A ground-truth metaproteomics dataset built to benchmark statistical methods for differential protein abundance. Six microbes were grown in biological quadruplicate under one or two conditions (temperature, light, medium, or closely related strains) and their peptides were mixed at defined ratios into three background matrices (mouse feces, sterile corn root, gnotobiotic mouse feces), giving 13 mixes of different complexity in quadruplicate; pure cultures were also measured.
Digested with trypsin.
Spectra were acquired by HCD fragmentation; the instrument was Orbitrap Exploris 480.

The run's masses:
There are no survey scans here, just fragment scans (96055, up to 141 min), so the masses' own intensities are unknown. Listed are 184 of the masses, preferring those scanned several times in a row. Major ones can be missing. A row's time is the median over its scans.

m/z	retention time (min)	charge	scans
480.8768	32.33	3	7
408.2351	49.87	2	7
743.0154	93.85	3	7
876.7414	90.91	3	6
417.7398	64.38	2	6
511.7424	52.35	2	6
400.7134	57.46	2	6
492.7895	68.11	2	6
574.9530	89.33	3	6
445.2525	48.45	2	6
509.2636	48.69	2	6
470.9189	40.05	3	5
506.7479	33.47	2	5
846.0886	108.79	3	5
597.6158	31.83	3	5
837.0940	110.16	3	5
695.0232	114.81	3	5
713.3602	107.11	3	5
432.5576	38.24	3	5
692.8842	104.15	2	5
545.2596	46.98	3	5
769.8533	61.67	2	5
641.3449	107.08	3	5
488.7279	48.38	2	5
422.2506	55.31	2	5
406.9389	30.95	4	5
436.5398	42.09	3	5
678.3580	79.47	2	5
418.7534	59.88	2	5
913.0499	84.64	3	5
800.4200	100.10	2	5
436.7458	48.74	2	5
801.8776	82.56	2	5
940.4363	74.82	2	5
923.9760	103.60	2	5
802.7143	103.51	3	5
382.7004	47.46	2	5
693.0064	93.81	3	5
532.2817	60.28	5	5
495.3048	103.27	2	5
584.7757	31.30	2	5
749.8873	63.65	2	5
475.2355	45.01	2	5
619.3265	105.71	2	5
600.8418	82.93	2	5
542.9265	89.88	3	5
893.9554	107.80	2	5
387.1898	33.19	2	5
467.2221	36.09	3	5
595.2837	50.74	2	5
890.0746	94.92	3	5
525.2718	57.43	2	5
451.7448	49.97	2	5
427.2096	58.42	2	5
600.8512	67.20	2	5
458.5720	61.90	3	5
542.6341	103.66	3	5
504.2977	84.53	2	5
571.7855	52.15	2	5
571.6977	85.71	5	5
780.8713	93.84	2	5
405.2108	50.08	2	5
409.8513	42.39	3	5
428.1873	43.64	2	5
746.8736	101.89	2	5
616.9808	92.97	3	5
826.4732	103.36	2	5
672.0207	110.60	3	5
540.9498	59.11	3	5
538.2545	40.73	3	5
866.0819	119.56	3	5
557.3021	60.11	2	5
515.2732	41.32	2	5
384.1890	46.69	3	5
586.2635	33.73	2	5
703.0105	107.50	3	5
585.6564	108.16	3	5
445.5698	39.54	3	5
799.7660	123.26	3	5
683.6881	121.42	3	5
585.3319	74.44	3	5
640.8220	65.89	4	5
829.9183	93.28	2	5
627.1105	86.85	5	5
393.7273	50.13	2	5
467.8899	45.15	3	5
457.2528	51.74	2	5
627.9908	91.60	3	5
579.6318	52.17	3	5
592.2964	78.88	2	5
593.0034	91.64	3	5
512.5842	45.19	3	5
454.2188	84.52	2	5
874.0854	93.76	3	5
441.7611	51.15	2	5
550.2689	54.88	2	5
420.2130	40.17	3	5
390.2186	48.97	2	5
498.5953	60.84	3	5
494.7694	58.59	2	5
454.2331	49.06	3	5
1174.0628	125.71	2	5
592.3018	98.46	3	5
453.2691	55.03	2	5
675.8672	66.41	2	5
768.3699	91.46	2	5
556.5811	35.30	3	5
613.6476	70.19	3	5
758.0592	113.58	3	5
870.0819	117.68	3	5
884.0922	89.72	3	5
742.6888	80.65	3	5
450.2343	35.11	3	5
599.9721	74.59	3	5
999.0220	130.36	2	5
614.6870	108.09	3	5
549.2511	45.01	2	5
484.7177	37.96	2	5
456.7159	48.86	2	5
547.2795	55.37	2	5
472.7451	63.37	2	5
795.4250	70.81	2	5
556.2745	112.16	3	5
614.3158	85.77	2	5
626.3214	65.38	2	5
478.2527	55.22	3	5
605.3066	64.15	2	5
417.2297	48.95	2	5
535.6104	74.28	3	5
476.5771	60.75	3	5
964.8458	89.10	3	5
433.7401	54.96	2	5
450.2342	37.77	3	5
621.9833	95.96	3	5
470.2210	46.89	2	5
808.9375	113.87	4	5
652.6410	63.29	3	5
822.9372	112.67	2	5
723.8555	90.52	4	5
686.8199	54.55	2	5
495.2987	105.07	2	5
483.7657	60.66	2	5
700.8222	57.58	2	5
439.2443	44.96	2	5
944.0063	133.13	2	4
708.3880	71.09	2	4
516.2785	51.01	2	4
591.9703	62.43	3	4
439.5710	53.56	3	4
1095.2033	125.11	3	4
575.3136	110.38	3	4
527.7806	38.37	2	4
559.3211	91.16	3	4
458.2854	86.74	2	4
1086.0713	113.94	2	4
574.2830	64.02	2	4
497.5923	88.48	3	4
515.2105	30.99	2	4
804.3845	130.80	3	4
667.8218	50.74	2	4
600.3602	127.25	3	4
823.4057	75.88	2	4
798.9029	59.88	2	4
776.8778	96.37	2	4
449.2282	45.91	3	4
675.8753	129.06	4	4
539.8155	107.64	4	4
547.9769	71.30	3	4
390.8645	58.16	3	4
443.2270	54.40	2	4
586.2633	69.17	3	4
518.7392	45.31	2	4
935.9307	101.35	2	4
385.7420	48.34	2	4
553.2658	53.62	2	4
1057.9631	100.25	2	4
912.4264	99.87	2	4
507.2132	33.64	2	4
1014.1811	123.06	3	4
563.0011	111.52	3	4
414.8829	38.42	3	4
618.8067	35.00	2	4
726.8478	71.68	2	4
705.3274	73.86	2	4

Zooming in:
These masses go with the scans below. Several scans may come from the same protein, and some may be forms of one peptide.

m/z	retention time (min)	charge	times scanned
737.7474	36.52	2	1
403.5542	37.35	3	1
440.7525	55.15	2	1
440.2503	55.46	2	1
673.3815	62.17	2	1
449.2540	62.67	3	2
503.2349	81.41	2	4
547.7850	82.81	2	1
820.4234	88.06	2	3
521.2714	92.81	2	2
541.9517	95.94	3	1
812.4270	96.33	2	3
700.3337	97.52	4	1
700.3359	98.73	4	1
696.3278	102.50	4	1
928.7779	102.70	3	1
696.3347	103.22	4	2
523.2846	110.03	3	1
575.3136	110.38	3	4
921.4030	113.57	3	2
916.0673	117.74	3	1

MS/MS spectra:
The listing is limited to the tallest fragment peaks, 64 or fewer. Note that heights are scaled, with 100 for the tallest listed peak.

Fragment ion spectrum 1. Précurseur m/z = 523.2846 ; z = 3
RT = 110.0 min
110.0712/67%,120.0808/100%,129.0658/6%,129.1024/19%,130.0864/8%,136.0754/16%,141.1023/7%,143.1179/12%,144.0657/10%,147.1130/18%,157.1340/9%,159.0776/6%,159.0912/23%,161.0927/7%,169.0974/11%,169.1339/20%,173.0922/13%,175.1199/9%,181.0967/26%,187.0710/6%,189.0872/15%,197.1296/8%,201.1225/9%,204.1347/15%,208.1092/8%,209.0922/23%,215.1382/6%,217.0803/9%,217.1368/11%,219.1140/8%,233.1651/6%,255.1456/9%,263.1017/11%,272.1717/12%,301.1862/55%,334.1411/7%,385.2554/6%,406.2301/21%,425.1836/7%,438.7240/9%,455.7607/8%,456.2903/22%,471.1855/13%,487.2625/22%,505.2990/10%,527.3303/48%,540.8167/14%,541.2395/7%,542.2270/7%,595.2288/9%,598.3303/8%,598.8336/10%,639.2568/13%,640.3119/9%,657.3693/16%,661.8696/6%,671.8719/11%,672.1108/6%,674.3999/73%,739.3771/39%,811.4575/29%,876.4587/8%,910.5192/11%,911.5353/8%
Assigned peaks: imm H at 110.07, imm F at 120.08, int. DA-CO at 159.08, y1 at 175.12, int. DA at 187.07, b2-H2O at 208.11, b2-NH3 at 209.09, int. FA at 219.11, y2-NH3 at 255.15, int. FD at 263.10, y2 at 272.17, int. FDA at 334.14, y3 at 385.26, y7++ at 406.23, b8-H2O++ at 438.72, y8++ at 455.76, y4 at 456.29, b4-NH3 at 471.19, y9++ at 505.30, y5 at 527.33, y10++ at 540.82, b5-H2O at 541.24, b5-NH3 at 542.23, y11++ at 598.33, y11++ isotope at 598.83, b6-H2O at 640.31, y6-NH3 at 657.37, y12++ at 671.87, y6 at 674.40, b7-H2O at 739.38, y7 at 811.46, y8 at 910.52
Peptide: QPFDAVVHFAAIPR
Reliability: confident, 99%
Protein: Dehydratase/oxidoreductase (RL1758, Q1MIF7, Rhizobium johnstonii)

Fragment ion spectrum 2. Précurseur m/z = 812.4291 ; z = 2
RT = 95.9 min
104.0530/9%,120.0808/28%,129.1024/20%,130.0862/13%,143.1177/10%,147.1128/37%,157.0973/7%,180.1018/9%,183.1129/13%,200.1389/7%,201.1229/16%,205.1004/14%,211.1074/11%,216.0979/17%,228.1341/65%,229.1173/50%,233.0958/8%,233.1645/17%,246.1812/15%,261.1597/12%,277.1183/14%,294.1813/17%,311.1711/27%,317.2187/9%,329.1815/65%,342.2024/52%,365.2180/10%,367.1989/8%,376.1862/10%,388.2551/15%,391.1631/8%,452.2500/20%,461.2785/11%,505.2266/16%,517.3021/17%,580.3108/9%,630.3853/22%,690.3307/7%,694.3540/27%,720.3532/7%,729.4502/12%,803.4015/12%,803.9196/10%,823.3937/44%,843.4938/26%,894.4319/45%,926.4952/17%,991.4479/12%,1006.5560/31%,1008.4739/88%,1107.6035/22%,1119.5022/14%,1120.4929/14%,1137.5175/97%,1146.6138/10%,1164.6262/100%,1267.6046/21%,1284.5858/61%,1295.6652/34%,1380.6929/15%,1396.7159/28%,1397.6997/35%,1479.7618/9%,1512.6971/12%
Assigned peaks: imm M at 104.05, y1-H2O at 129.10, y1-NH3 at 130.09, y1 at 147.11, a2 at 200.14, b2-NH3 at 211.11, b2 at 228.13, y2 at 246.18, b3-H2O at 311.17, y3 at 317.22, b3 at 329.18, y4 at 388.26, int. TMGT at 391.16, y5 at 517.30, y6 at 630.39, y7 at 729.45, y8 at 843.49, y9 at 1006.56, y10 at 1107.60, y11-H2O at 1146.61, y11 at 1164.63, y12 at 1295.67, y13 at 1396.72
Peptide: INTMGTYNVIEAAVK
Reliability: probable, 90%
Protein: Dehydratase/oxidoreductase (RL1758, Q1MIF7, Rhizobium johnstonii)
Apparently also in the isolation window: IDLFENAENQSAFK (2+, m/z 813.39): b2 at 229.12, y2 at 294.18, b3 at 342.20, y3 at 365.22, y4 at 452.25, y5 at 580.31, y6 at 694.35, y7 at 823.39, y8 at 894.43, y9 at 1008.47, y10 at 1137.52, y11 at 1284.59, y13 at 1512.70

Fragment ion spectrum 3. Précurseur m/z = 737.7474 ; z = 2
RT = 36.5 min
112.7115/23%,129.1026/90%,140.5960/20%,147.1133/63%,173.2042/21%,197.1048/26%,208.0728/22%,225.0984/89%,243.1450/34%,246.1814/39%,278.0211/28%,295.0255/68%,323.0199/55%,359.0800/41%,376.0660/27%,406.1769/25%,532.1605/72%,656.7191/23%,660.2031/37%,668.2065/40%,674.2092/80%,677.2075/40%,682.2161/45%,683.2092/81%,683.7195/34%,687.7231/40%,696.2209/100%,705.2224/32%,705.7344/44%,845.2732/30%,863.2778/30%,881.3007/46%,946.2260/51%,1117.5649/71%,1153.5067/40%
Assigned peaks: none
Peptide: no reliable match

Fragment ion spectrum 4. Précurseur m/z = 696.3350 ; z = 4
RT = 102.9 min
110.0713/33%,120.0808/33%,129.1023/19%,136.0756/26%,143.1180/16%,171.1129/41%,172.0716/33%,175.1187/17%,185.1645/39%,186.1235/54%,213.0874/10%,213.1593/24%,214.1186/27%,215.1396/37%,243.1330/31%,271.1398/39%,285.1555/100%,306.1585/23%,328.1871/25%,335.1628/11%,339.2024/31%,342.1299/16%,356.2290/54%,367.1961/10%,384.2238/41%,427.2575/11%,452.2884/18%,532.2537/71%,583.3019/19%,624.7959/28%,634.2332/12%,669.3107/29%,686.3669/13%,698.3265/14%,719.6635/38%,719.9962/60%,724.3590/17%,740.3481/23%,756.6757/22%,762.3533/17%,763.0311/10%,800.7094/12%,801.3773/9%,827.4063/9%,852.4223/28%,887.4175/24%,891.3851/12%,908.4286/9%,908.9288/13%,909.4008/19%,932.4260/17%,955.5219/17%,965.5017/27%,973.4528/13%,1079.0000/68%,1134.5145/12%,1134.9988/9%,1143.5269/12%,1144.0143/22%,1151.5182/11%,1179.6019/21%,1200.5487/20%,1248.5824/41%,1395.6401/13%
Assigned peaks: imm H at 110.07, imm F at 120.08, imm Y at 136.08, a2 at 143.12, b2 at 171.11, int. GN at 172.07, y1 at 175.12, int. NV-CO at 186.12, int. PD at 213.09, int. NV at 214.12, int. IE-CO at 215.14, int. IE at 243.13, int. GNV at 271.14, b3 at 285.16, y2 at 306.16, y5++ at 335.16, int. EPD at 342.13, a4 at 356.23, b4-NH3 at 367.20, b4 at 384.22, y4 at 532.25, y10++ at 624.80, int. PDEYE at 634.23, y5 at 669.31, y11++ at 698.33, y17+++ at 719.66, y17+++ isotope at 720.00, y6 at 740.35, y7 at 887.42, y14++ at 908.43, y14++ isotope at 908.93, y17++ at 1079.00, y9-NH3 at 1134.51, y18-NH3++ at 1135.00, y9 at 1151.52, y10 at 1248.58, y11 at 1395.64
Peptide: IGNVIEPDEYEKFPTYFAHPEMR
Reliability: confident, 99%
Protein: Dehydratase/oxidoreductase (RL1758, Q1MIF7, Rhizobium johnstonii)
Apparently also in the isolation window: VLDVLQSEGYIR (2+, m/z 696.38): b2 at 213.16, b3 at 328.19, b4 at 427.26, y6 at 724.36, y7 at 852.42, y8 at 965.50, y10 at 1179.60

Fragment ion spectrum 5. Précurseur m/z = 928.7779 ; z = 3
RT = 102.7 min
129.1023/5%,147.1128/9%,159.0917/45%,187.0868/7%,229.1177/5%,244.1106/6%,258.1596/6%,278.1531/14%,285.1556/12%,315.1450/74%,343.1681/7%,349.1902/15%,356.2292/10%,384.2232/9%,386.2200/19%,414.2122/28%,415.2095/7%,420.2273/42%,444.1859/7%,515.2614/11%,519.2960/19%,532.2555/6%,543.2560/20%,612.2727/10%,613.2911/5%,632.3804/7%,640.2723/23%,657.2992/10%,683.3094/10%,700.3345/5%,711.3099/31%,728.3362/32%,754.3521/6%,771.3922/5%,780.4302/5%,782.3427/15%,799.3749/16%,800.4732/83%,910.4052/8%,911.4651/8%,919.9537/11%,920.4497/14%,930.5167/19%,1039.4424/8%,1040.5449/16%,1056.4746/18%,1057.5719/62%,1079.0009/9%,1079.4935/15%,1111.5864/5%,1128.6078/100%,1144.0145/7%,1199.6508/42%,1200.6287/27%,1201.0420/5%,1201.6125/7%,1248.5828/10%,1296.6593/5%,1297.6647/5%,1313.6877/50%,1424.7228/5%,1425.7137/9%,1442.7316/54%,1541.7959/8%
Assigned peaks: b3 at 285.16, a4 at 356.23, b4 at 384.22, y4 at 532.26, y17++ at 1079.00, y17++ isotope at 1079.49, y10 at 1248.58
Peptide: IGNVIEPDEYEKFPTYFAHPEMR as its M+2 isotope
Reliability: possible, 50%
Other contenders: VTRNPLTSGNSIDMLETGDEAYAAMK (unlikely, 15%)
More than one sequence is compatible with the scan.
Protein: Dehydratase/oxidoreductase (RL1758, Q1MIF7, Rhizobium johnstonii), if the peptide is right

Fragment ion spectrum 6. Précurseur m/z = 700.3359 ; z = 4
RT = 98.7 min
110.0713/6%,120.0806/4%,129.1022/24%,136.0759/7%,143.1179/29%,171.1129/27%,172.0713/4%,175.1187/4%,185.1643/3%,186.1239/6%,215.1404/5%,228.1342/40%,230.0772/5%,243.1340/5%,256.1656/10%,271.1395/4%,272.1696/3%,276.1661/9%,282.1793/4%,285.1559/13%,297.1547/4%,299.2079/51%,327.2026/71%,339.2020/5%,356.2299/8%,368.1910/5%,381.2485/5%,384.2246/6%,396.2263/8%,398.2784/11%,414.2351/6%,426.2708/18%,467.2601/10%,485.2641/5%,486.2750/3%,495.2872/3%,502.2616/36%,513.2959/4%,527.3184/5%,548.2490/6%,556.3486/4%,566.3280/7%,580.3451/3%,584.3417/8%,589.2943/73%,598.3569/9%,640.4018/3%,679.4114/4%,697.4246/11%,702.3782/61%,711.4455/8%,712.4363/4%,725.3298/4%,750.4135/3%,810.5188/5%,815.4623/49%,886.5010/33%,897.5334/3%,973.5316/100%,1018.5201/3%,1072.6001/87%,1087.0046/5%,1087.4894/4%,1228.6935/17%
Relative to scan 4, the neutral mass is about 16.00 Da heavier. Recurring here: that scan's b2, b3, b4 and y1. Moved by the same mass: that scan's y4 to 548.25.
Assigned peaks: imm H at 110.07, imm F at 120.08, imm Y at 136.08, a2 at 143.12, b2 at 171.11, y1 at 175.12, b3 at 285.16, a4 at 356.23, b4 at 384.22, y4 at 548.25
Peptide: IGNVIEPDEYEKFPTYFAHPEM[+15.9949]R
Reliability: probable, 90%
Protein: Dehydratase/oxidoreductase (RL1758, Q1MIF7, Rhizobium johnstonii)
Apparently also in the isolation window: AVGVVSALLSPETR (2+, m/z 699.90): b3 at 228.13, y2 at 276.17, b4 at 327.20, b5 at 426.27, y4 at 502.26, b7 at 584.34, y5 at 589.29, b8 at 697.42, y6 at 702.38, y7 at 815.46, y8 at 886.50, y9 at 973.53, y10 at 1072.60, y12 at 1228.69

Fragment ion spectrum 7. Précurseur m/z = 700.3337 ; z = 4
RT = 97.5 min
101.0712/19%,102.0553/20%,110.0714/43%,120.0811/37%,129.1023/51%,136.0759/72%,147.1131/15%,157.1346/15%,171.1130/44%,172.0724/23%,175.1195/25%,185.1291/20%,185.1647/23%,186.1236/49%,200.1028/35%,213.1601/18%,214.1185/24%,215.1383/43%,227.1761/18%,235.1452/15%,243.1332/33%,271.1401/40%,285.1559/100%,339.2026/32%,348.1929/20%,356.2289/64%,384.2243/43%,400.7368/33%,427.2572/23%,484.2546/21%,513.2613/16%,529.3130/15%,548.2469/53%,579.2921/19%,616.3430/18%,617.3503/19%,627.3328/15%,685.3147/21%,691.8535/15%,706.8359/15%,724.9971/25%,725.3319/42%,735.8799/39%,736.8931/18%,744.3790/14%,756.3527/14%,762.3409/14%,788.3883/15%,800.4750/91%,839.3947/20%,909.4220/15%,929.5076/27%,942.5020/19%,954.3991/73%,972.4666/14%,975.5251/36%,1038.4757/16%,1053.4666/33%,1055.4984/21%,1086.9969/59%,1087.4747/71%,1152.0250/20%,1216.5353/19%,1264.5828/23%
The same precursor as scan 6. The peaks in common include scan 6's b2, b3, b4, y1 and y4.
Assigned peaks: imm E at 102.06, imm H at 110.07, imm F at 120.08, imm Y at 136.08, b2 at 171.11, y1 at 175.12, int. GNV at 271.14, b3 at 285.16, a4 at 356.23, b4 at 384.22, y4-CH4SO at 484.25, y4 at 548.25, y5 at 685.31, y17+++ at 725.00, y17+++ isotope at 725.33, y6 at 756.35, y16++ at 1038.48, y17++ at 1087.00, y10 at 1264.58
Peptide: IGNVIEPDEYEKFPTYFAHPEM[+15.9949]R
Reliability: probable, 90%
Protein: Dehydratase/oxidoreductase (RL1758, Q1MIF7, Rhizobium johnstonii)
Apparently also in the isolation window: LAYVDEDFLC[+57.0215]R (2+, m/z 700.83): b2 at 185.13, b3 at 348.19, y7 at 954.40, y8 at 1053.47, y9 at 1216.54

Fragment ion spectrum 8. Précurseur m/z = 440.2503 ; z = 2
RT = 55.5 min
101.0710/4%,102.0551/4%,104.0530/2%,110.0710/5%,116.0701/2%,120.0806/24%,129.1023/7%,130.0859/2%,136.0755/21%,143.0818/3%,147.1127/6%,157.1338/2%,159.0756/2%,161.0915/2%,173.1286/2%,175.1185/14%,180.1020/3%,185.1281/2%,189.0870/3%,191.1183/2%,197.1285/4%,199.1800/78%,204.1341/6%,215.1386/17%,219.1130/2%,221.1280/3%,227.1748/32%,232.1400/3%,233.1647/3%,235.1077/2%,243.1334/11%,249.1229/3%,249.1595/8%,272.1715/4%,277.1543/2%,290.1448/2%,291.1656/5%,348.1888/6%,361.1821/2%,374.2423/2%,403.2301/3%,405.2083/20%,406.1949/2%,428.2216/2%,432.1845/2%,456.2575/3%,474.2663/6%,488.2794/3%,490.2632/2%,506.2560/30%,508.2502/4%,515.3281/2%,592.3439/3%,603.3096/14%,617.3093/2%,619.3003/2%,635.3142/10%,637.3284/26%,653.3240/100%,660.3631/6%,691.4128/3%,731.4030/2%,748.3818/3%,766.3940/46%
Assigned peaks: imm F at 120.08, y1-H2O at 129.10, y1-NH3 at 130.09, y1 at 147.11, int. TG at 159.08, a2 at 199.18, y2 at 204.13, int. FT-CO at 221.13, b2 at 227.17, int. FT at 249.12, y3 at 291.17, y4 at 348.19, b3 at 374.24, y5 at 405.21, y6 at 506.26, y7-H2O at 635.31, y7 at 653.32
Peptide: ILFTGGSGK
Reliability: probable, 90%
Other contenders: IIFTGGSGK (unlikely, 10%)
The I/L forms fit the peaks equally well.
Protein: Dehydratase/oxidoreductase (RL1758, Q1MIF7, Rhizobium johnstonii)

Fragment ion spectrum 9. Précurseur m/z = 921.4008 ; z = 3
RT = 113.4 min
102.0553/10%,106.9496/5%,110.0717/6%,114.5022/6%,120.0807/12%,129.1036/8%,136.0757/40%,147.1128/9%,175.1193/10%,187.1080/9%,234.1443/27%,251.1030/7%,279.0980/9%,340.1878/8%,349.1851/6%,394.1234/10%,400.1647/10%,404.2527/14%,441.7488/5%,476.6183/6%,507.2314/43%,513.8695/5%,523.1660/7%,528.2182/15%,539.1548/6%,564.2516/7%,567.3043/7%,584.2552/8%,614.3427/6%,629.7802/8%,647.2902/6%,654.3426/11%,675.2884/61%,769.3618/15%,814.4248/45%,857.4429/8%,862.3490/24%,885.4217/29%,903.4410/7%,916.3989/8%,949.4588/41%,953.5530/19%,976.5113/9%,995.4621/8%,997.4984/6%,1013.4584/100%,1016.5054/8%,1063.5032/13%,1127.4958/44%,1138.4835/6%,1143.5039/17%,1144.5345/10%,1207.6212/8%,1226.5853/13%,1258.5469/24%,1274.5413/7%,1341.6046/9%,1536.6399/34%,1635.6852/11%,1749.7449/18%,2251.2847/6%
Assigned peaks: imm E at 102.06, imm H at 110.07, imm F at 120.08, y1-H2O at 129.10, imm Y at 136.08, y1 at 147.11, y2 at 234.14, int. SY at 251.10, int. DY at 279.10, int. PLE at 340.19, int. DYD at 394.12, b3 at 400.16, y4 at 404.25, y9++ at 507.23, int. EDYD at 523.17, b4 at 528.22, y10++ at 564.25, y5 at 567.30, int. PLEED at 584.26, b10++ at 629.78, a5 at 647.29, y6 at 654.34, b5 at 675.29, y7 at 769.36, b7 at 885.42, y8 at 916.40, y9-CH4SO at 949.46, y9-H2O at 995.46, y9 at 1013.46, y10-CH4SO at 1063.50, y10 at 1127.50, b9 at 1143.50, y11 at 1226.59, b10 at 1258.55, y12 at 1341.60, b12 at 1536.64, b13 at 1635.69, b14 at 1749.74
Peptide: DFHQFPLEEDYDVNPM[+15.9949]DSYGLSK
Reliability: confident, 99%
Protein: Dehydratase/oxidoreductase (RL1758, Q1MIF7, Rhizobium johnstonii)

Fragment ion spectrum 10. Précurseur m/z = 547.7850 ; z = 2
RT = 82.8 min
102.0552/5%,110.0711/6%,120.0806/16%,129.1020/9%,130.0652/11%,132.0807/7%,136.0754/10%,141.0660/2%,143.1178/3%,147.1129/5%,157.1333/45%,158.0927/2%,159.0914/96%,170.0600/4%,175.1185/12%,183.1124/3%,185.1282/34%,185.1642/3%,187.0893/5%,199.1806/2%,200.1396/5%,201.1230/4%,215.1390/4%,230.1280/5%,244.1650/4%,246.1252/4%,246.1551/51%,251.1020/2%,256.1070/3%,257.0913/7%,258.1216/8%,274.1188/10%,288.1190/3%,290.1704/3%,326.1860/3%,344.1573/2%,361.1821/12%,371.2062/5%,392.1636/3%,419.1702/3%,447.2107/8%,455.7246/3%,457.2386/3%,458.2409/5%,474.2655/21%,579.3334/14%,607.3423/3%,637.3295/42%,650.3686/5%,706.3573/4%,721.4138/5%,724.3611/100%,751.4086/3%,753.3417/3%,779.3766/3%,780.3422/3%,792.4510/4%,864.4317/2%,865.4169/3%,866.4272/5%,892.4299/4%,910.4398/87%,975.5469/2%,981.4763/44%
Assigned peaks: imm Y at 136.08, a2 at 157.13, y1-NH3 at 158.09, imm W at 159.09, y1 at 175.12, b2 at 185.13, int. AW-CO at 230.13, int. WS-CO at 246.13, y2 at 246.16, int. SY at 251.10, int. WS-H2O at 256.11, int. AW at 258.12, int. WS at 274.12, y3-NH3 at 344.16, y3 at 361.18, b3 at 371.21, y7-NH3++ at 447.21, y7++ at 455.72, y4-NH3 at 457.24, b4 at 458.24, y4 at 474.27, y5 at 637.33, y6-H2O at 706.36, y6 at 724.36, y7-H2O at 892.43, y7 at 910.44, y8 at 981.48
Peptide: IAWSYIDAR
Reliability: confident, 99%
Protein: Dehydratase/oxidoreductase (RL1758, Q1MIF7, Rhizobium johnstonii)

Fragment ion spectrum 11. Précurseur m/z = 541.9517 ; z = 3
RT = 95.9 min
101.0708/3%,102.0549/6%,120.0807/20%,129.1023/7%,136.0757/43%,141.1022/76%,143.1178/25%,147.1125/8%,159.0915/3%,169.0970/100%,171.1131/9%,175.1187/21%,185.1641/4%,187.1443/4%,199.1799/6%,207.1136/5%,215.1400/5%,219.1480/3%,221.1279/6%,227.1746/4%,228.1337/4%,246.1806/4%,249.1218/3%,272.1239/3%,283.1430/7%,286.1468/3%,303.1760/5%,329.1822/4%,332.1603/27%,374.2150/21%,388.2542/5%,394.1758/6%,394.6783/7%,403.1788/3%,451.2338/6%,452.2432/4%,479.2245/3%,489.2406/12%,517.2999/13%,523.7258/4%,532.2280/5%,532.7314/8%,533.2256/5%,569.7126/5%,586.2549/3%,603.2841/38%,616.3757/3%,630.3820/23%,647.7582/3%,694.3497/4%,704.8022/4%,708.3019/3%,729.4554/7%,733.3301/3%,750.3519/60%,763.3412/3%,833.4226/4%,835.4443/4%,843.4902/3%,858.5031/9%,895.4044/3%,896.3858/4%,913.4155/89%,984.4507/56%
The same neutral mass as scan 2, in a different charge state and at about the same time. Shared peaks include that scan's b3, y1, y2, y4, y5, y6, y7 and y8.
Assigned peaks: imm E at 102.05, y1-H2O at 129.10, imm Y at 136.08, y1 at 147.11, b2 at 228.13, y2 at 246.18, b3 at 329.18, y4 at 388.25, y5 at 517.30, y6 at 630.38, y7 at 729.46, b7-H2O at 763.34, y8 at 843.49, b8 at 895.40
Peptide: INTMGTYNVIEAAVK
Reliability: probable, 90%
Protein: Dehydratase/oxidoreductase (RL1758, Q1MIF7, Rhizobium johnstonii)

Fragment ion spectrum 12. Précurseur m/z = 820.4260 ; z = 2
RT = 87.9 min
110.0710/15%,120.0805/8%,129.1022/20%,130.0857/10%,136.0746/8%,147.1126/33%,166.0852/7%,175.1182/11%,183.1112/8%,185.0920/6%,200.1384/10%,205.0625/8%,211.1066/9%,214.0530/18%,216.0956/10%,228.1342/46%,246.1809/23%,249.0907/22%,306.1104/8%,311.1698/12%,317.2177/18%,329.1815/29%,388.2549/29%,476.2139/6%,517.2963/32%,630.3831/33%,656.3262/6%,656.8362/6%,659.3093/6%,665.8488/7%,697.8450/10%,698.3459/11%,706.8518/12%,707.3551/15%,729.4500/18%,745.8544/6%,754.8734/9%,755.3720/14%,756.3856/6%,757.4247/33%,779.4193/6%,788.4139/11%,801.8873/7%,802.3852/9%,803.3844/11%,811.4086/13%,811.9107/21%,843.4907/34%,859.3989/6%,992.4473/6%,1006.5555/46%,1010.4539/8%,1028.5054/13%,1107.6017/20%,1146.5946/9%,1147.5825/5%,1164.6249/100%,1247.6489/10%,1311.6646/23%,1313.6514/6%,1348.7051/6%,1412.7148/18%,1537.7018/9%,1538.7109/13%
Against scan 2, the neutral mass is about 15.99 Da heavier. Shared peaks include that scan's y4, y5, y6, y7, y8, y9, y10 and y11. Moved by the same mass: scan 2's y12 to 1311.66, y13 to 1412.71.
Assigned peaks: y1-H2O at 129.10, y1-NH3 at 130.09, imm Y at 136.07, y1 at 147.11, a2 at 200.14, int. M[+15.9949]G at 205.06, b2-NH3 at 211.11, int. NT at 216.10, b2 at 228.13, y2 at 246.18, int. TM[+15.9949] at 249.09, int. TM[+15.9949]G at 306.11, b3-H2O at 311.17, y3 at 317.22, b3 at 329.18, y4 at 388.25, b4 at 476.21, y5 at 517.30, y6 at 630.38, y13-H2O++ at 697.85, y13-NH3++ at 698.35, y13++ at 706.85, y13++ isotope at 707.36, y7 at 729.45, y14-H2O++ at 754.87, y14-NH3++ at 755.37, prec-H2O++ at 811.41, prec-NH3++ at 811.91, y8 at 843.49, b9-H2O at 992.45, y9 at 1006.56, b9 at 1010.45, y10 at 1107.60, y11 at 1164.62, y12 at 1311.66, y13-CH4SO at 1348.71, y13 at 1412.71
Peptide: INTM[+15.9949]GTYNVIEAAVK
Reliability: confident, 99%
Protein: Dehydratase/oxidoreductase (RL1758, Q1MIF7, Rhizobium johnstonii)

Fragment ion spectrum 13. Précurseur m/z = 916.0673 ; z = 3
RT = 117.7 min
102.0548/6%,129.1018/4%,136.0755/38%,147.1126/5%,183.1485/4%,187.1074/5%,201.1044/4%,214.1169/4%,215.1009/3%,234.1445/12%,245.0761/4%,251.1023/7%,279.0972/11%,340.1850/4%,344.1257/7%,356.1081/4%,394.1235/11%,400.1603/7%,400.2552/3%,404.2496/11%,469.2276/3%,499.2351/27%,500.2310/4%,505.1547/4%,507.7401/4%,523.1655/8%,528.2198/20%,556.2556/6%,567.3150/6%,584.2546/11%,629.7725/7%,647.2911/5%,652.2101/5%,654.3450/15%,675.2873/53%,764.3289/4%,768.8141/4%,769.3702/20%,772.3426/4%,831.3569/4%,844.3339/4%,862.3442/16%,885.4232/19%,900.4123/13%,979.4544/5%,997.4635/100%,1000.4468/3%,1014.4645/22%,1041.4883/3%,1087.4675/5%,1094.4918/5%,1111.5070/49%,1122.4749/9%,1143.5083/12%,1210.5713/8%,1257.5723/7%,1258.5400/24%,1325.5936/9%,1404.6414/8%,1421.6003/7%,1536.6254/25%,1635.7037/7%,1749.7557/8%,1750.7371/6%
Compared with scan 9, the neutral mass is about 16.00 Da lighter. Shared peaks include that scan's b12, b13, y1, y2, y4, y5, y6 and y7. Moved by the same mass, divided by the ion's charge: scan 9's y8 to 900.41, y9 to 997.46, y9++ to 499.24, y10 to 1111.51, y10++ to 556.26.
Assigned peaks: imm E at 102.05, y1-H2O at 129.10, imm Y at 136.08, y1 at 147.11, int. DV-CO at 187.11, int. VN at 214.12, int. DV at 215.10, y2 at 234.14, int. ED at 245.08, int. SY at 251.10, int. DY at 279.10, int. PLE at 340.19, int. PMD at 344.13, int. DYD at 394.12, b3 at 400.16, y4 at 404.25, int. PLEE at 469.23, y9++ at 499.24, b8++ at 507.74, int. EDYD at 523.17, b4 at 528.22, y10++ at 556.26, y5 at 567.32, int. PLEED at 584.25, b10++ at 629.77, a5 at 647.29, y6 at 654.35, b5 at 675.29, b12++ at 768.81, y7 at 769.37, b6 at 772.34, b7 at 885.42, y8 at 900.41, y9-H2O at 979.45, y9 at 997.46, b8 at 1014.46, y10 at 1111.51, b9 at 1143.51, y11 at 1210.57, b10 at 1258.54, y12 at 1325.59, b11 at 1421.60, b12 at 1536.63, b13 at 1635.70
Peptide: DFHQFPLEEDYDVNPMDSYGLSK
Reliability: confident, 99%
Protein: Dehydratase/oxidoreductase (RL1758, Q1MIF7, Rhizobium johnstonii)

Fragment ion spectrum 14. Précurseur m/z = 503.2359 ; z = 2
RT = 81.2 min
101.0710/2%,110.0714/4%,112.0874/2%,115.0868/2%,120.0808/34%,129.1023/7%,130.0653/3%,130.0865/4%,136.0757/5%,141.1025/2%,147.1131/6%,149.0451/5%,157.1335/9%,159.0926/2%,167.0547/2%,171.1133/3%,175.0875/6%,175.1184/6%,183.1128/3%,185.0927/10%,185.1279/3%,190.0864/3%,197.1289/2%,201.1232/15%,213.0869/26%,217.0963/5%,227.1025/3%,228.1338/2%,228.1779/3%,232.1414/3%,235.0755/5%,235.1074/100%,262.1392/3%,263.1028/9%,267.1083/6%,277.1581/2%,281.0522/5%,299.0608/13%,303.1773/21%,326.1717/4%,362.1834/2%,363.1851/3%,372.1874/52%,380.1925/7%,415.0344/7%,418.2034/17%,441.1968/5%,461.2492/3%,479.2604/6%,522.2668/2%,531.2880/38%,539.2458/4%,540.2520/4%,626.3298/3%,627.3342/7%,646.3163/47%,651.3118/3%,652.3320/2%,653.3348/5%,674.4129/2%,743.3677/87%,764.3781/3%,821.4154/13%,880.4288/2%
Assigned peaks: imm R-NH3 at 112.09, imm F at 120.08, y1 at 175.12, int. PD-CO at 185.09, int. PD at 213.09, y2 at 232.14, a2 at 235.11, b2 at 263.10, y3 at 303.18, int. PDL at 326.17, y7-H2O++ at 363.19, y7++ at 372.19, y4 at 418.20, int. PDLD at 441.20, y5 at 531.29, y6 at 646.32, y7 at 743.37
Peptide: DFPDLDAGR
Reliability: likely, 65%
Other contenders: DFPDIDAGR (unlikely, 30%)
The I/L forms fit the peaks equally well.
Protein: Dehydratase/oxidoreductase (RL1758, Q1MIF7, Rhizobium johnstonii)
Apparently also in the isolation window: EHIVFPEINYDK (3+, m/z 501.92): y1 at 147.11, y2 at 262.14, b2 at 267.11, b3 at 380.19, b4 at 479.26, y4 at 539.25, b5 at 626.33, y5 at 652.33

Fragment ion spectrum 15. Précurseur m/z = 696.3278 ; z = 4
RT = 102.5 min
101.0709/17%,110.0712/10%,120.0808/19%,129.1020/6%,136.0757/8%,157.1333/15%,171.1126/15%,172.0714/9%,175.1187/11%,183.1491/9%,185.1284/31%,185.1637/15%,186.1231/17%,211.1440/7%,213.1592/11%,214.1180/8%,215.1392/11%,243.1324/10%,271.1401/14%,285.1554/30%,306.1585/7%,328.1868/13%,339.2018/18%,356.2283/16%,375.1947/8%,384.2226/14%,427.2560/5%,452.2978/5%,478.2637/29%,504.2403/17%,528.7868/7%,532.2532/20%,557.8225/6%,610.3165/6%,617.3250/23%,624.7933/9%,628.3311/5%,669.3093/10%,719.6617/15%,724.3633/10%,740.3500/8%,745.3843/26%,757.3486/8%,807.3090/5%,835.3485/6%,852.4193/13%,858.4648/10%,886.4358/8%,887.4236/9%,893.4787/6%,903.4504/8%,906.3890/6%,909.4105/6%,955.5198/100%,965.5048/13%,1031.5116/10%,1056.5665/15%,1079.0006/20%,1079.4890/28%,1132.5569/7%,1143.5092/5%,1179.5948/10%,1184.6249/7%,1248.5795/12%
Same precursor as scan 4 and at about the same time. Recurring here: scan 4's y2, y4, y5, y6, y7, y10, y10++ and y17+++.
Assigned peaks: imm H at 110.07, imm F at 120.08, imm Y at 136.08, b2 at 171.11, y1 at 175.12, int. GNV at 271.14, b3 at 285.16, y2 at 306.16, a4 at 356.23, b4 at 384.22, y4 at 532.25, y10++ at 624.79, y5 at 669.31, y17+++ at 719.66, y6 at 740.35, y7 at 887.42, y18++ at 1143.51, y10 at 1248.58
Peptide: IGNVIEPDEYEKFPTYFAHPEMR
Reliability: probable, 90%
Protein: Dehydratase/oxidoreductase (RL1758, Q1MIF7, Rhizobium johnstonii)
Apparently also in the isolation window: IAIGEGSFQQTPLQIEAER (3+, m/z 696.37): b2 at 185.13, y3 at 375.19, y4 at 504.24, y5 at 617.33, b7 at 628.33, y6 at 745.38, y7 at 858.46, b9 at 903.45, y8 at 955.52, b10 at 1031.51, y9 at 1056.57, b11 at 1132.56, y10 at 1184.62

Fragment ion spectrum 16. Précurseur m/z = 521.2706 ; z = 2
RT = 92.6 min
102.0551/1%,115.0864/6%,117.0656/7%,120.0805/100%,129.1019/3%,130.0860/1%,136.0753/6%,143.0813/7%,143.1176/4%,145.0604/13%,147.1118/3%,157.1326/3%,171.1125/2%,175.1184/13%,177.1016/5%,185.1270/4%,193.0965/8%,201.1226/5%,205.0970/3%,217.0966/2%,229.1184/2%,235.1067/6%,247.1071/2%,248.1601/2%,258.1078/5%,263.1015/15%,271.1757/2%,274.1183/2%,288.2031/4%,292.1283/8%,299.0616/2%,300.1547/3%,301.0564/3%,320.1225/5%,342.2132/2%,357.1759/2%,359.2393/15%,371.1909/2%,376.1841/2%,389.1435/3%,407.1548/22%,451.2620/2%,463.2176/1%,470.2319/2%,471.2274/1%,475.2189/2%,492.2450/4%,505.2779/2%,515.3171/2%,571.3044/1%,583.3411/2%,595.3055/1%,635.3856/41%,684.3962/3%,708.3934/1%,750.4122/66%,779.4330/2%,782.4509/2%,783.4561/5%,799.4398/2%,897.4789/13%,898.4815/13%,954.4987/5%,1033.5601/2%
Assigned peaks: a2 at 117.07, imm F at 120.08, imm Y at 136.08, b2 at 145.06, int. AL-CO at 157.13, y1 at 175.12, int. GF-CO at 177.10, int. AL at 185.13, int. DI-CO at 201.12, int. GF at 205.10, int. DI at 229.12, int. YA at 235.11, int. FD at 263.10, y2-NH3 at 271.18, b3-H2O at 274.12, y2 at 288.20, b3 at 292.13, int. GFD at 320.12, y3-NH3 at 342.21, y3 at 359.24, int. FDI at 376.18, b4-H2O at 389.14, b4 at 407.15, int. DIYA at 463.22, y4-NH3 at 505.28, y5 at 635.39, y6 at 750.41, y7 at 897.48, y7 isotope at 898.48, y8 at 954.50
Peptide: SGFDIYALR
Reliability: confident, 99%
Protein: Dehydratase/oxidoreductase (RL1758, Q1MIF7, Rhizobium johnstonii)
Apparently also in the isolation window: KLEAELVAIDGIYK (3+, m/z 521.30): y1 at 147.11, b5 at 571.30, y5 at 595.31, y6 at 708.39, y7 at 779.43, b7 at 783.46

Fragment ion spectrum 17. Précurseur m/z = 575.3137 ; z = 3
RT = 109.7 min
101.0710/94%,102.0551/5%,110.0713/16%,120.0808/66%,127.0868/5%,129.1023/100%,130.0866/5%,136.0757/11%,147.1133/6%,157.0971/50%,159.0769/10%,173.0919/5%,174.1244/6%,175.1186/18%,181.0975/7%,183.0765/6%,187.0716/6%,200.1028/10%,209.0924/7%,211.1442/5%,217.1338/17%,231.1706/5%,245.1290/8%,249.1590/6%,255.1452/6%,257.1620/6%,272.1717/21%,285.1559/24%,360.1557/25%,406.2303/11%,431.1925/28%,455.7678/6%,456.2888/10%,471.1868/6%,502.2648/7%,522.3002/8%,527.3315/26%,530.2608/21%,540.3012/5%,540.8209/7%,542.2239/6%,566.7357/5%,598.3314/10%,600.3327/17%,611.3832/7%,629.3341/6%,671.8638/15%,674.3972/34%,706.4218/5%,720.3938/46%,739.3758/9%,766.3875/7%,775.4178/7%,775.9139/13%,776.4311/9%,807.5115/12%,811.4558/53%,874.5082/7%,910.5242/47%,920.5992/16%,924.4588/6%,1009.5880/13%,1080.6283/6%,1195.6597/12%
Relative to scan 1, the neutral mass is about 156.09 Da heavier. The peaks in common include that scan's y6, y7, y7++, y8, y8++, y10++, y11++ and y12++.
Assigned peaks: imm Q at 101.07, imm H at 110.07, imm F at 120.08, a2 at 129.10, b2 at 157.10, int. DA-CO at 159.08, y1 at 175.12, int. DA at 187.07, int. IP at 211.14, int. PF-CO at 217.13, int. PF at 245.13, y2-NH3 at 255.15, a3 at 257.16, y2 at 272.17, b3 at 285.16, int. PFD at 360.16, y7++ at 406.23, int. PFDA at 431.19, y8++ at 455.77, y4 at 456.29, y5 at 527.33, int. PFDAV at 530.26, y10++ at 540.82, y11++ at 598.33, y12++ at 671.86, y6 at 674.40, y13++ at 720.39, b15++ at 775.42, y14-NH3++ at 775.91, y7 at 811.46, y8 at 910.52, y9 at 1009.59, y10 at 1080.63, y11 at 1195.66
Peptide: GVQPFDAVVHFAAIPR
Reliability: confident, 99%
Protein: Dehydratase/oxidoreductase (RL1758, Q1MIF7, Rhizobium johnstonii)

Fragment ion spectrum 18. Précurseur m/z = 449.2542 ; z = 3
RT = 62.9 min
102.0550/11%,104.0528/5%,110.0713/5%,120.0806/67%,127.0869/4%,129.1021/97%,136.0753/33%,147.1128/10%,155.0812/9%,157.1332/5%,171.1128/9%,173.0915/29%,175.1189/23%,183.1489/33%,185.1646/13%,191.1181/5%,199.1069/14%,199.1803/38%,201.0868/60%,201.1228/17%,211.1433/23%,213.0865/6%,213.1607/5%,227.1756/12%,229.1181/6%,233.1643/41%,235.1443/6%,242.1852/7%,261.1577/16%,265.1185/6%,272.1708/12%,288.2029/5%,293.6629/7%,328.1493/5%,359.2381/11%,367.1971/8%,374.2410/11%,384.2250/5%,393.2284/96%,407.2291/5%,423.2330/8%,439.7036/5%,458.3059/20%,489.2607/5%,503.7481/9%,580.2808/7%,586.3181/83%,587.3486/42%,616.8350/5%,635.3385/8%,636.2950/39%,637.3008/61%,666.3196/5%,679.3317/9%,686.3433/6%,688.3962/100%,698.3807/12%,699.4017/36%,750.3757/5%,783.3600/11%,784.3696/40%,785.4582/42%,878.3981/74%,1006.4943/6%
Assigned peaks: imm E at 102.06, imm F at 120.08, y1 at 175.12, a2 at 199.18, b2 at 227.18, y3 at 423.23, y7++ at 439.70, y8++ at 503.75, b10++ at 586.32, y10++ at 616.84, y5 at 666.32, y7 at 878.40, y8 at 1006.49
Peptide: ILIKPDNETFR
Reliability: confident, 99%
Protein: Dehydratase/oxidoreductase (RL1758, Q1MIF7, Rhizobium johnstonii)

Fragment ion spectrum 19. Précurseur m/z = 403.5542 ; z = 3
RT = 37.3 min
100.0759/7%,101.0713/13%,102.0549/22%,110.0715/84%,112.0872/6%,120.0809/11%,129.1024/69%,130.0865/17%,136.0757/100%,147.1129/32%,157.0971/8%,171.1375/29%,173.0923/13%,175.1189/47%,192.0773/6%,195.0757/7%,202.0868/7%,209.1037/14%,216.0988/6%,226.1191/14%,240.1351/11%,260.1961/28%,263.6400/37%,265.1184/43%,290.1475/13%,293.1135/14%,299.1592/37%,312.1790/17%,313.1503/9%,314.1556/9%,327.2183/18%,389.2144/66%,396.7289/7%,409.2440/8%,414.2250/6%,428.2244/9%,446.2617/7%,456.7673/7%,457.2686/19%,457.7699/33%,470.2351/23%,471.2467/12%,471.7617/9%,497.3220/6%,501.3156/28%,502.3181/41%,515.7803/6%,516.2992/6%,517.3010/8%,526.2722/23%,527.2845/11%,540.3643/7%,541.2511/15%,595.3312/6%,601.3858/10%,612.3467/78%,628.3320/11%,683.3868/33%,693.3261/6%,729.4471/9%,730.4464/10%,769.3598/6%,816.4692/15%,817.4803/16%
Assigned peaks: imm H at 110.07, imm R-NH3 at 112.09, y1 at 175.12, y4++ at 263.64, y2 at 290.15, y5++ at 299.16, b3 at 327.22, y3 at 389.21, b5 at 497.32, y4 at 526.27, b6 at 612.35, b7 at 683.39, y7 at 769.36
Peptide: RAVLGDAHVDR
Reliability: confident, 99%
Protein: Carboxymuconolactone decarboxylase (pcaC, Q1M6U9, Rhizobium johnstonii)

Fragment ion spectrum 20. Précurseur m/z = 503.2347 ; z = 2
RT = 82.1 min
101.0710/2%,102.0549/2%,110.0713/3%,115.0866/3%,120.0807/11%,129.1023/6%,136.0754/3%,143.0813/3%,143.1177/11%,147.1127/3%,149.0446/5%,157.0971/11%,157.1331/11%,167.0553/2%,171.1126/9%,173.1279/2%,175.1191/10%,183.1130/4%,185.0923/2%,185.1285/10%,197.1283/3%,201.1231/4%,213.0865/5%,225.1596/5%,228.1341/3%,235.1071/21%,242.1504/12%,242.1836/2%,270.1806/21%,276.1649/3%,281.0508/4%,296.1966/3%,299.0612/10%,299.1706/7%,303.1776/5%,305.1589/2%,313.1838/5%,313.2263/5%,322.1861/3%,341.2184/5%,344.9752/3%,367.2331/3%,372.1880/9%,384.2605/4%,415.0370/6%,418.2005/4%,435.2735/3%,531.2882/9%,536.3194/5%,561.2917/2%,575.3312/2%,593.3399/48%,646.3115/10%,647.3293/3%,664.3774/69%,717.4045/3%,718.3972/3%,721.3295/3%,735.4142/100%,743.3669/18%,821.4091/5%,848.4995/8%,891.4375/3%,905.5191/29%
Assigned peaks: imm F at 120.08, y1 at 175.12, a2 at 235.11, y3 at 303.18, y7++ at 372.19, y4 at 418.20, y5 at 531.29, y6 at 646.31, y7 at 743.37
Peptide: DFPDLDAGR
Reliability: likely, 65%
Other contenders: DFPDIDAGR (unlikely, 30%)
The I/L forms fit the peaks equally well.
Protein: Dehydratase/oxidoreductase (RL1758, Q1MIF7, Rhizobium johnstonii)
Apparently also in the isolation window: VGIAAGTIFR (2+, m/z 502.80): b2 at 157.10, b3 at 270.18, y2 at 322.19, b4 at 341.22, y3 at 435.27, y4 at 536.32, y5 at 593.34, y6 at 664.38, y7 at 735.41, y8 at 848.50, y9 at 905.52

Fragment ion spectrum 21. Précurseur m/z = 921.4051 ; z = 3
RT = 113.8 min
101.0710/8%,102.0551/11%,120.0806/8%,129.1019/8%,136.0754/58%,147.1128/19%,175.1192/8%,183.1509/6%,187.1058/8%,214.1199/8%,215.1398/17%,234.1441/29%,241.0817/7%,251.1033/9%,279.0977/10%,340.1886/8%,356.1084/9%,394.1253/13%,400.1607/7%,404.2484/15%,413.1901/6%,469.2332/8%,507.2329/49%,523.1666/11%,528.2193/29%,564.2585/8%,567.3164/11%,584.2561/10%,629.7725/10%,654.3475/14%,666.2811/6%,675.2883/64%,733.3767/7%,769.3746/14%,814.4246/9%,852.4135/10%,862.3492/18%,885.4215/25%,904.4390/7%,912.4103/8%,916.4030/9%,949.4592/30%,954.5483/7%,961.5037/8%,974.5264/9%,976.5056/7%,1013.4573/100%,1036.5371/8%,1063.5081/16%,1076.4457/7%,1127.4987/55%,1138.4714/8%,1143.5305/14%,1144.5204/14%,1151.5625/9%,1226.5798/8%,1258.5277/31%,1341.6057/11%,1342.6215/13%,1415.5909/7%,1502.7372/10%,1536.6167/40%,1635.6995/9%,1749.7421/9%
Same precursor as scan 9 and at about the same time. Shared peaks include scan 9's y7, y8, y9, y9++, y10, y10++, y11 and y12.
Assigned peaks: imm Q at 101.07, imm E at 102.06, imm F at 120.08, y1-H2O at 129.10, imm Y at 136.08, y1 at 147.11, int. VN at 214.12, y2 at 234.14, int. SY at 251.10, int. DY at 279.10, int. PLE at 340.19, int. DYD at 394.13, b3 at 400.16, y4 at 404.25, int. FHQ at 413.19, y9++ at 507.23, int. EDYD at 523.17, b4 at 528.22, y10++ at 564.26, y5 at 567.32, int. PLEED at 584.26, b10++ at 629.77, y6 at 654.35, b5 at 675.29, y7 at 769.37, y8-CH4SO at 852.41, b7 at 885.42, y8 at 916.40, y9-CH4SO at 949.46, y9 at 1013.46, y10-CH4SO at 1063.51, y10 at 1127.50, b9 at 1143.53, y11 at 1226.58, b10 at 1258.53, y12 at 1341.61, b12 at 1536.62, b13 at 1635.70, b14 at 1749.74
Peptide: DFHQFPLEEDYDVNPM[+15.9949]DSYGLSK
Reliability: confident, 99%
Protein: Dehydratase/oxidoreductase (RL1758, Q1MIF7, Rhizobium johnstonii)

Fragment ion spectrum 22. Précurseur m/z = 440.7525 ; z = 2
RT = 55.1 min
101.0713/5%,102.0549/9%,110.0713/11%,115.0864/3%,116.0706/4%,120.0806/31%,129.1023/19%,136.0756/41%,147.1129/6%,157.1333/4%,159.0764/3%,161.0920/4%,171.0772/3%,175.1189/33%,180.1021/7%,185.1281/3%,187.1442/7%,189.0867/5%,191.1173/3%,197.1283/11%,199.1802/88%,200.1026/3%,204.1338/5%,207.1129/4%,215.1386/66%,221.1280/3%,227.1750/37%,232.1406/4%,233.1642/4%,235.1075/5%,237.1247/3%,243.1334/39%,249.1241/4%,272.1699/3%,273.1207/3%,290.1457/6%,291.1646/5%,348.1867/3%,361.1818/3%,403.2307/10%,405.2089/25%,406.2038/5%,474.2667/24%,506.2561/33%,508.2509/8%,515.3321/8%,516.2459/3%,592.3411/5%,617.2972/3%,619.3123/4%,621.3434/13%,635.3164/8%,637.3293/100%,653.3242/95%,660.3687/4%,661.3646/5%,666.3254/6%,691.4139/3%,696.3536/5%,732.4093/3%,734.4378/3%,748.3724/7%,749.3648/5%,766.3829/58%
Assigned peaks: imm F at 120.08, y1-H2O at 129.10, y1 at 147.11, a2 at 199.18, y2 at 204.13, b2 at 227.18, y3 at 291.16, y4 at 348.19, y5 at 405.21, y6 at 506.26, y7-H2O at 635.32, y7 at 653.32
Peptide: ILFTGGSGK as its M+1 isotope
Reliability: confident, 98%
Protein: Dehydratase/oxidoreductase (RL1758, Q1MIF7, Rhizobium johnstonii)

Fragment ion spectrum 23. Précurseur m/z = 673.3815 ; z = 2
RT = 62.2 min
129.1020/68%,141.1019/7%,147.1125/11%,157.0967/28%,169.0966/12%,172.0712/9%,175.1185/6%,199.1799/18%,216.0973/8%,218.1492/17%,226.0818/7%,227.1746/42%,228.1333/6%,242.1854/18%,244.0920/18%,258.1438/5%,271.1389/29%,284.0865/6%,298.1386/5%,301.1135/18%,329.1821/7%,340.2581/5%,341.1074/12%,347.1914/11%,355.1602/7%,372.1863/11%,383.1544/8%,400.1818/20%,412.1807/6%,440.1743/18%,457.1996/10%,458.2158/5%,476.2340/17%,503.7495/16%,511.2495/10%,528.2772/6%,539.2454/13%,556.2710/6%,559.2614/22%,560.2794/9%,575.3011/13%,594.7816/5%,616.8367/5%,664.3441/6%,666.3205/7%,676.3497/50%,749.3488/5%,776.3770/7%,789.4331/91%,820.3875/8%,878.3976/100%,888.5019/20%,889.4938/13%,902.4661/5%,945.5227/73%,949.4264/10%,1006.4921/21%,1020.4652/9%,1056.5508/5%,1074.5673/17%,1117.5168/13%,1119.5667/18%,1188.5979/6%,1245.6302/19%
The same neutral mass as scan 18, at another charge. Recurring here: scan 18's b2, y1, y5, y7, y8, y8++ and y10++.
Assigned peaks: y1 at 175.12, a2 at 199.18, b2 at 227.17, b3 at 340.26, y8++ at 503.75, y10++ at 616.84, y5 at 666.32, y7 at 878.40, y8 at 1006.49, y9 at 1119.57
Peptide: ILIKPDNETFR
Reliability: probable, 90%
Protein: Dehydratase/oxidoreductase (RL1758, Q1MIF7, Rhizobium johnstonii)
Apparently also in the isolation window: VGNEGVITVEEAK (2+, m/z 672.85): y1 at 147.11, b2 at 157.10, y2 at 218.15, b3 at 271.14, y3 at 347.19, b4 at 400.18, b5 at 457.20, y4 at 476.23, b6 at 556.27, y5 at 575.30, y6 at 676.35, y7 at 789.43, y8 at 888.50, y9 at 945.52, y10 at 1074.57, y12 at 1245.63

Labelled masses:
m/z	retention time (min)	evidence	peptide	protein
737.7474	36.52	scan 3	not assigned	-
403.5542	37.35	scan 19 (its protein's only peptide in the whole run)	RAVLGDAHVDR	pcaC (rests on one peptide)
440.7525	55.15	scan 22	ILFTGGSGK as its M+1 isotope	Dehydratase/oxidoreductase (Q1MIF7)
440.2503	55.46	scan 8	ILFTGGSGK	Dehydratase/oxidoreductase (Q1MIF7)
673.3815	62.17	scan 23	ILIKPDNETFR	Dehydratase/oxidoreductase (Q1MIF7)
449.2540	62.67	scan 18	ILIKPDNETFR	Dehydratase/oxidoreductase (Q1MIF7)
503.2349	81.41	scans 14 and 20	DFPDLDAGR (I or L uncertain)	Dehydratase/oxidoreductase (Q1MIF7)
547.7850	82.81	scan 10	IAWSYIDAR	Dehydratase/oxidoreductase (Q1MIF7)
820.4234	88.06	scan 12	INTM[+15.9949]GTYNVIEAAVK	Dehydratase/oxidoreductase (Q1MIF7)
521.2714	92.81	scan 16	SGFDIYALR	Dehydratase/oxidoreductase (Q1MIF7)
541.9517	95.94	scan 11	INTMGTYNVIEAAVK	Dehydratase/oxidoreductase (Q1MIF7)
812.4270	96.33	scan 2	INTMGTYNVIEAAVK	Dehydratase/oxidoreductase (Q1MIF7)
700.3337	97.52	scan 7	IGNVIEPDEYEKFPTYFAHPEM[+15.9949]R	Dehydratase/oxidoreductase (Q1MIF7)
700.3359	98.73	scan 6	IGNVIEPDEYEKFPTYFAHPEM[+15.9949]R	Dehydratase/oxidoreductase (Q1MIF7)
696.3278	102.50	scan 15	IGNVIEPDEYEKFPTYFAHPEMR	Dehydratase/oxidoreductase (Q1MIF7)
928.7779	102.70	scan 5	IGNVIEPDEYEKFPTYFAHPEMR as its M+2 isotope (uncertain)	Dehydratase/oxidoreductase (Q1MIF7), if the peptide is right
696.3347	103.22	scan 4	IGNVIEPDEYEKFPTYFAHPEMR	Dehydratase/oxidoreductase (Q1MIF7)
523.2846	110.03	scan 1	QPFDAVVHFAAIPR	Dehydratase/oxidoreductase (Q1MIF7)
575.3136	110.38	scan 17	GVQPFDAVVHFAAIPR	Dehydratase/oxidoreductase (Q1MIF7)
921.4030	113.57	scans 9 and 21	DFHQFPLEEDYDVNPM[+15.9949]DSYGLSK	Dehydratase/oxidoreductase (Q1MIF7)
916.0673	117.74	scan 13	DFHQFPLEEDYDVNPMDSYGLSK	Dehydratase/oxidoreductase (Q1MIF7)

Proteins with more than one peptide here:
- Scans 1, 2, 4, 6, 7, 8, 9, 10, 11, 12, 13, 14, 15, 16, 17, 18, 20, 21, 22 and 23: 10 peptides of Dehydratase/oxidoreductase (RL1758, Q1MIF7, Rhizobium johnstonii). These scans cover residues 5-13, 64-114, 139-161, 175-206 and 209-217 of its 297 residues. Scan 5 may belong here too.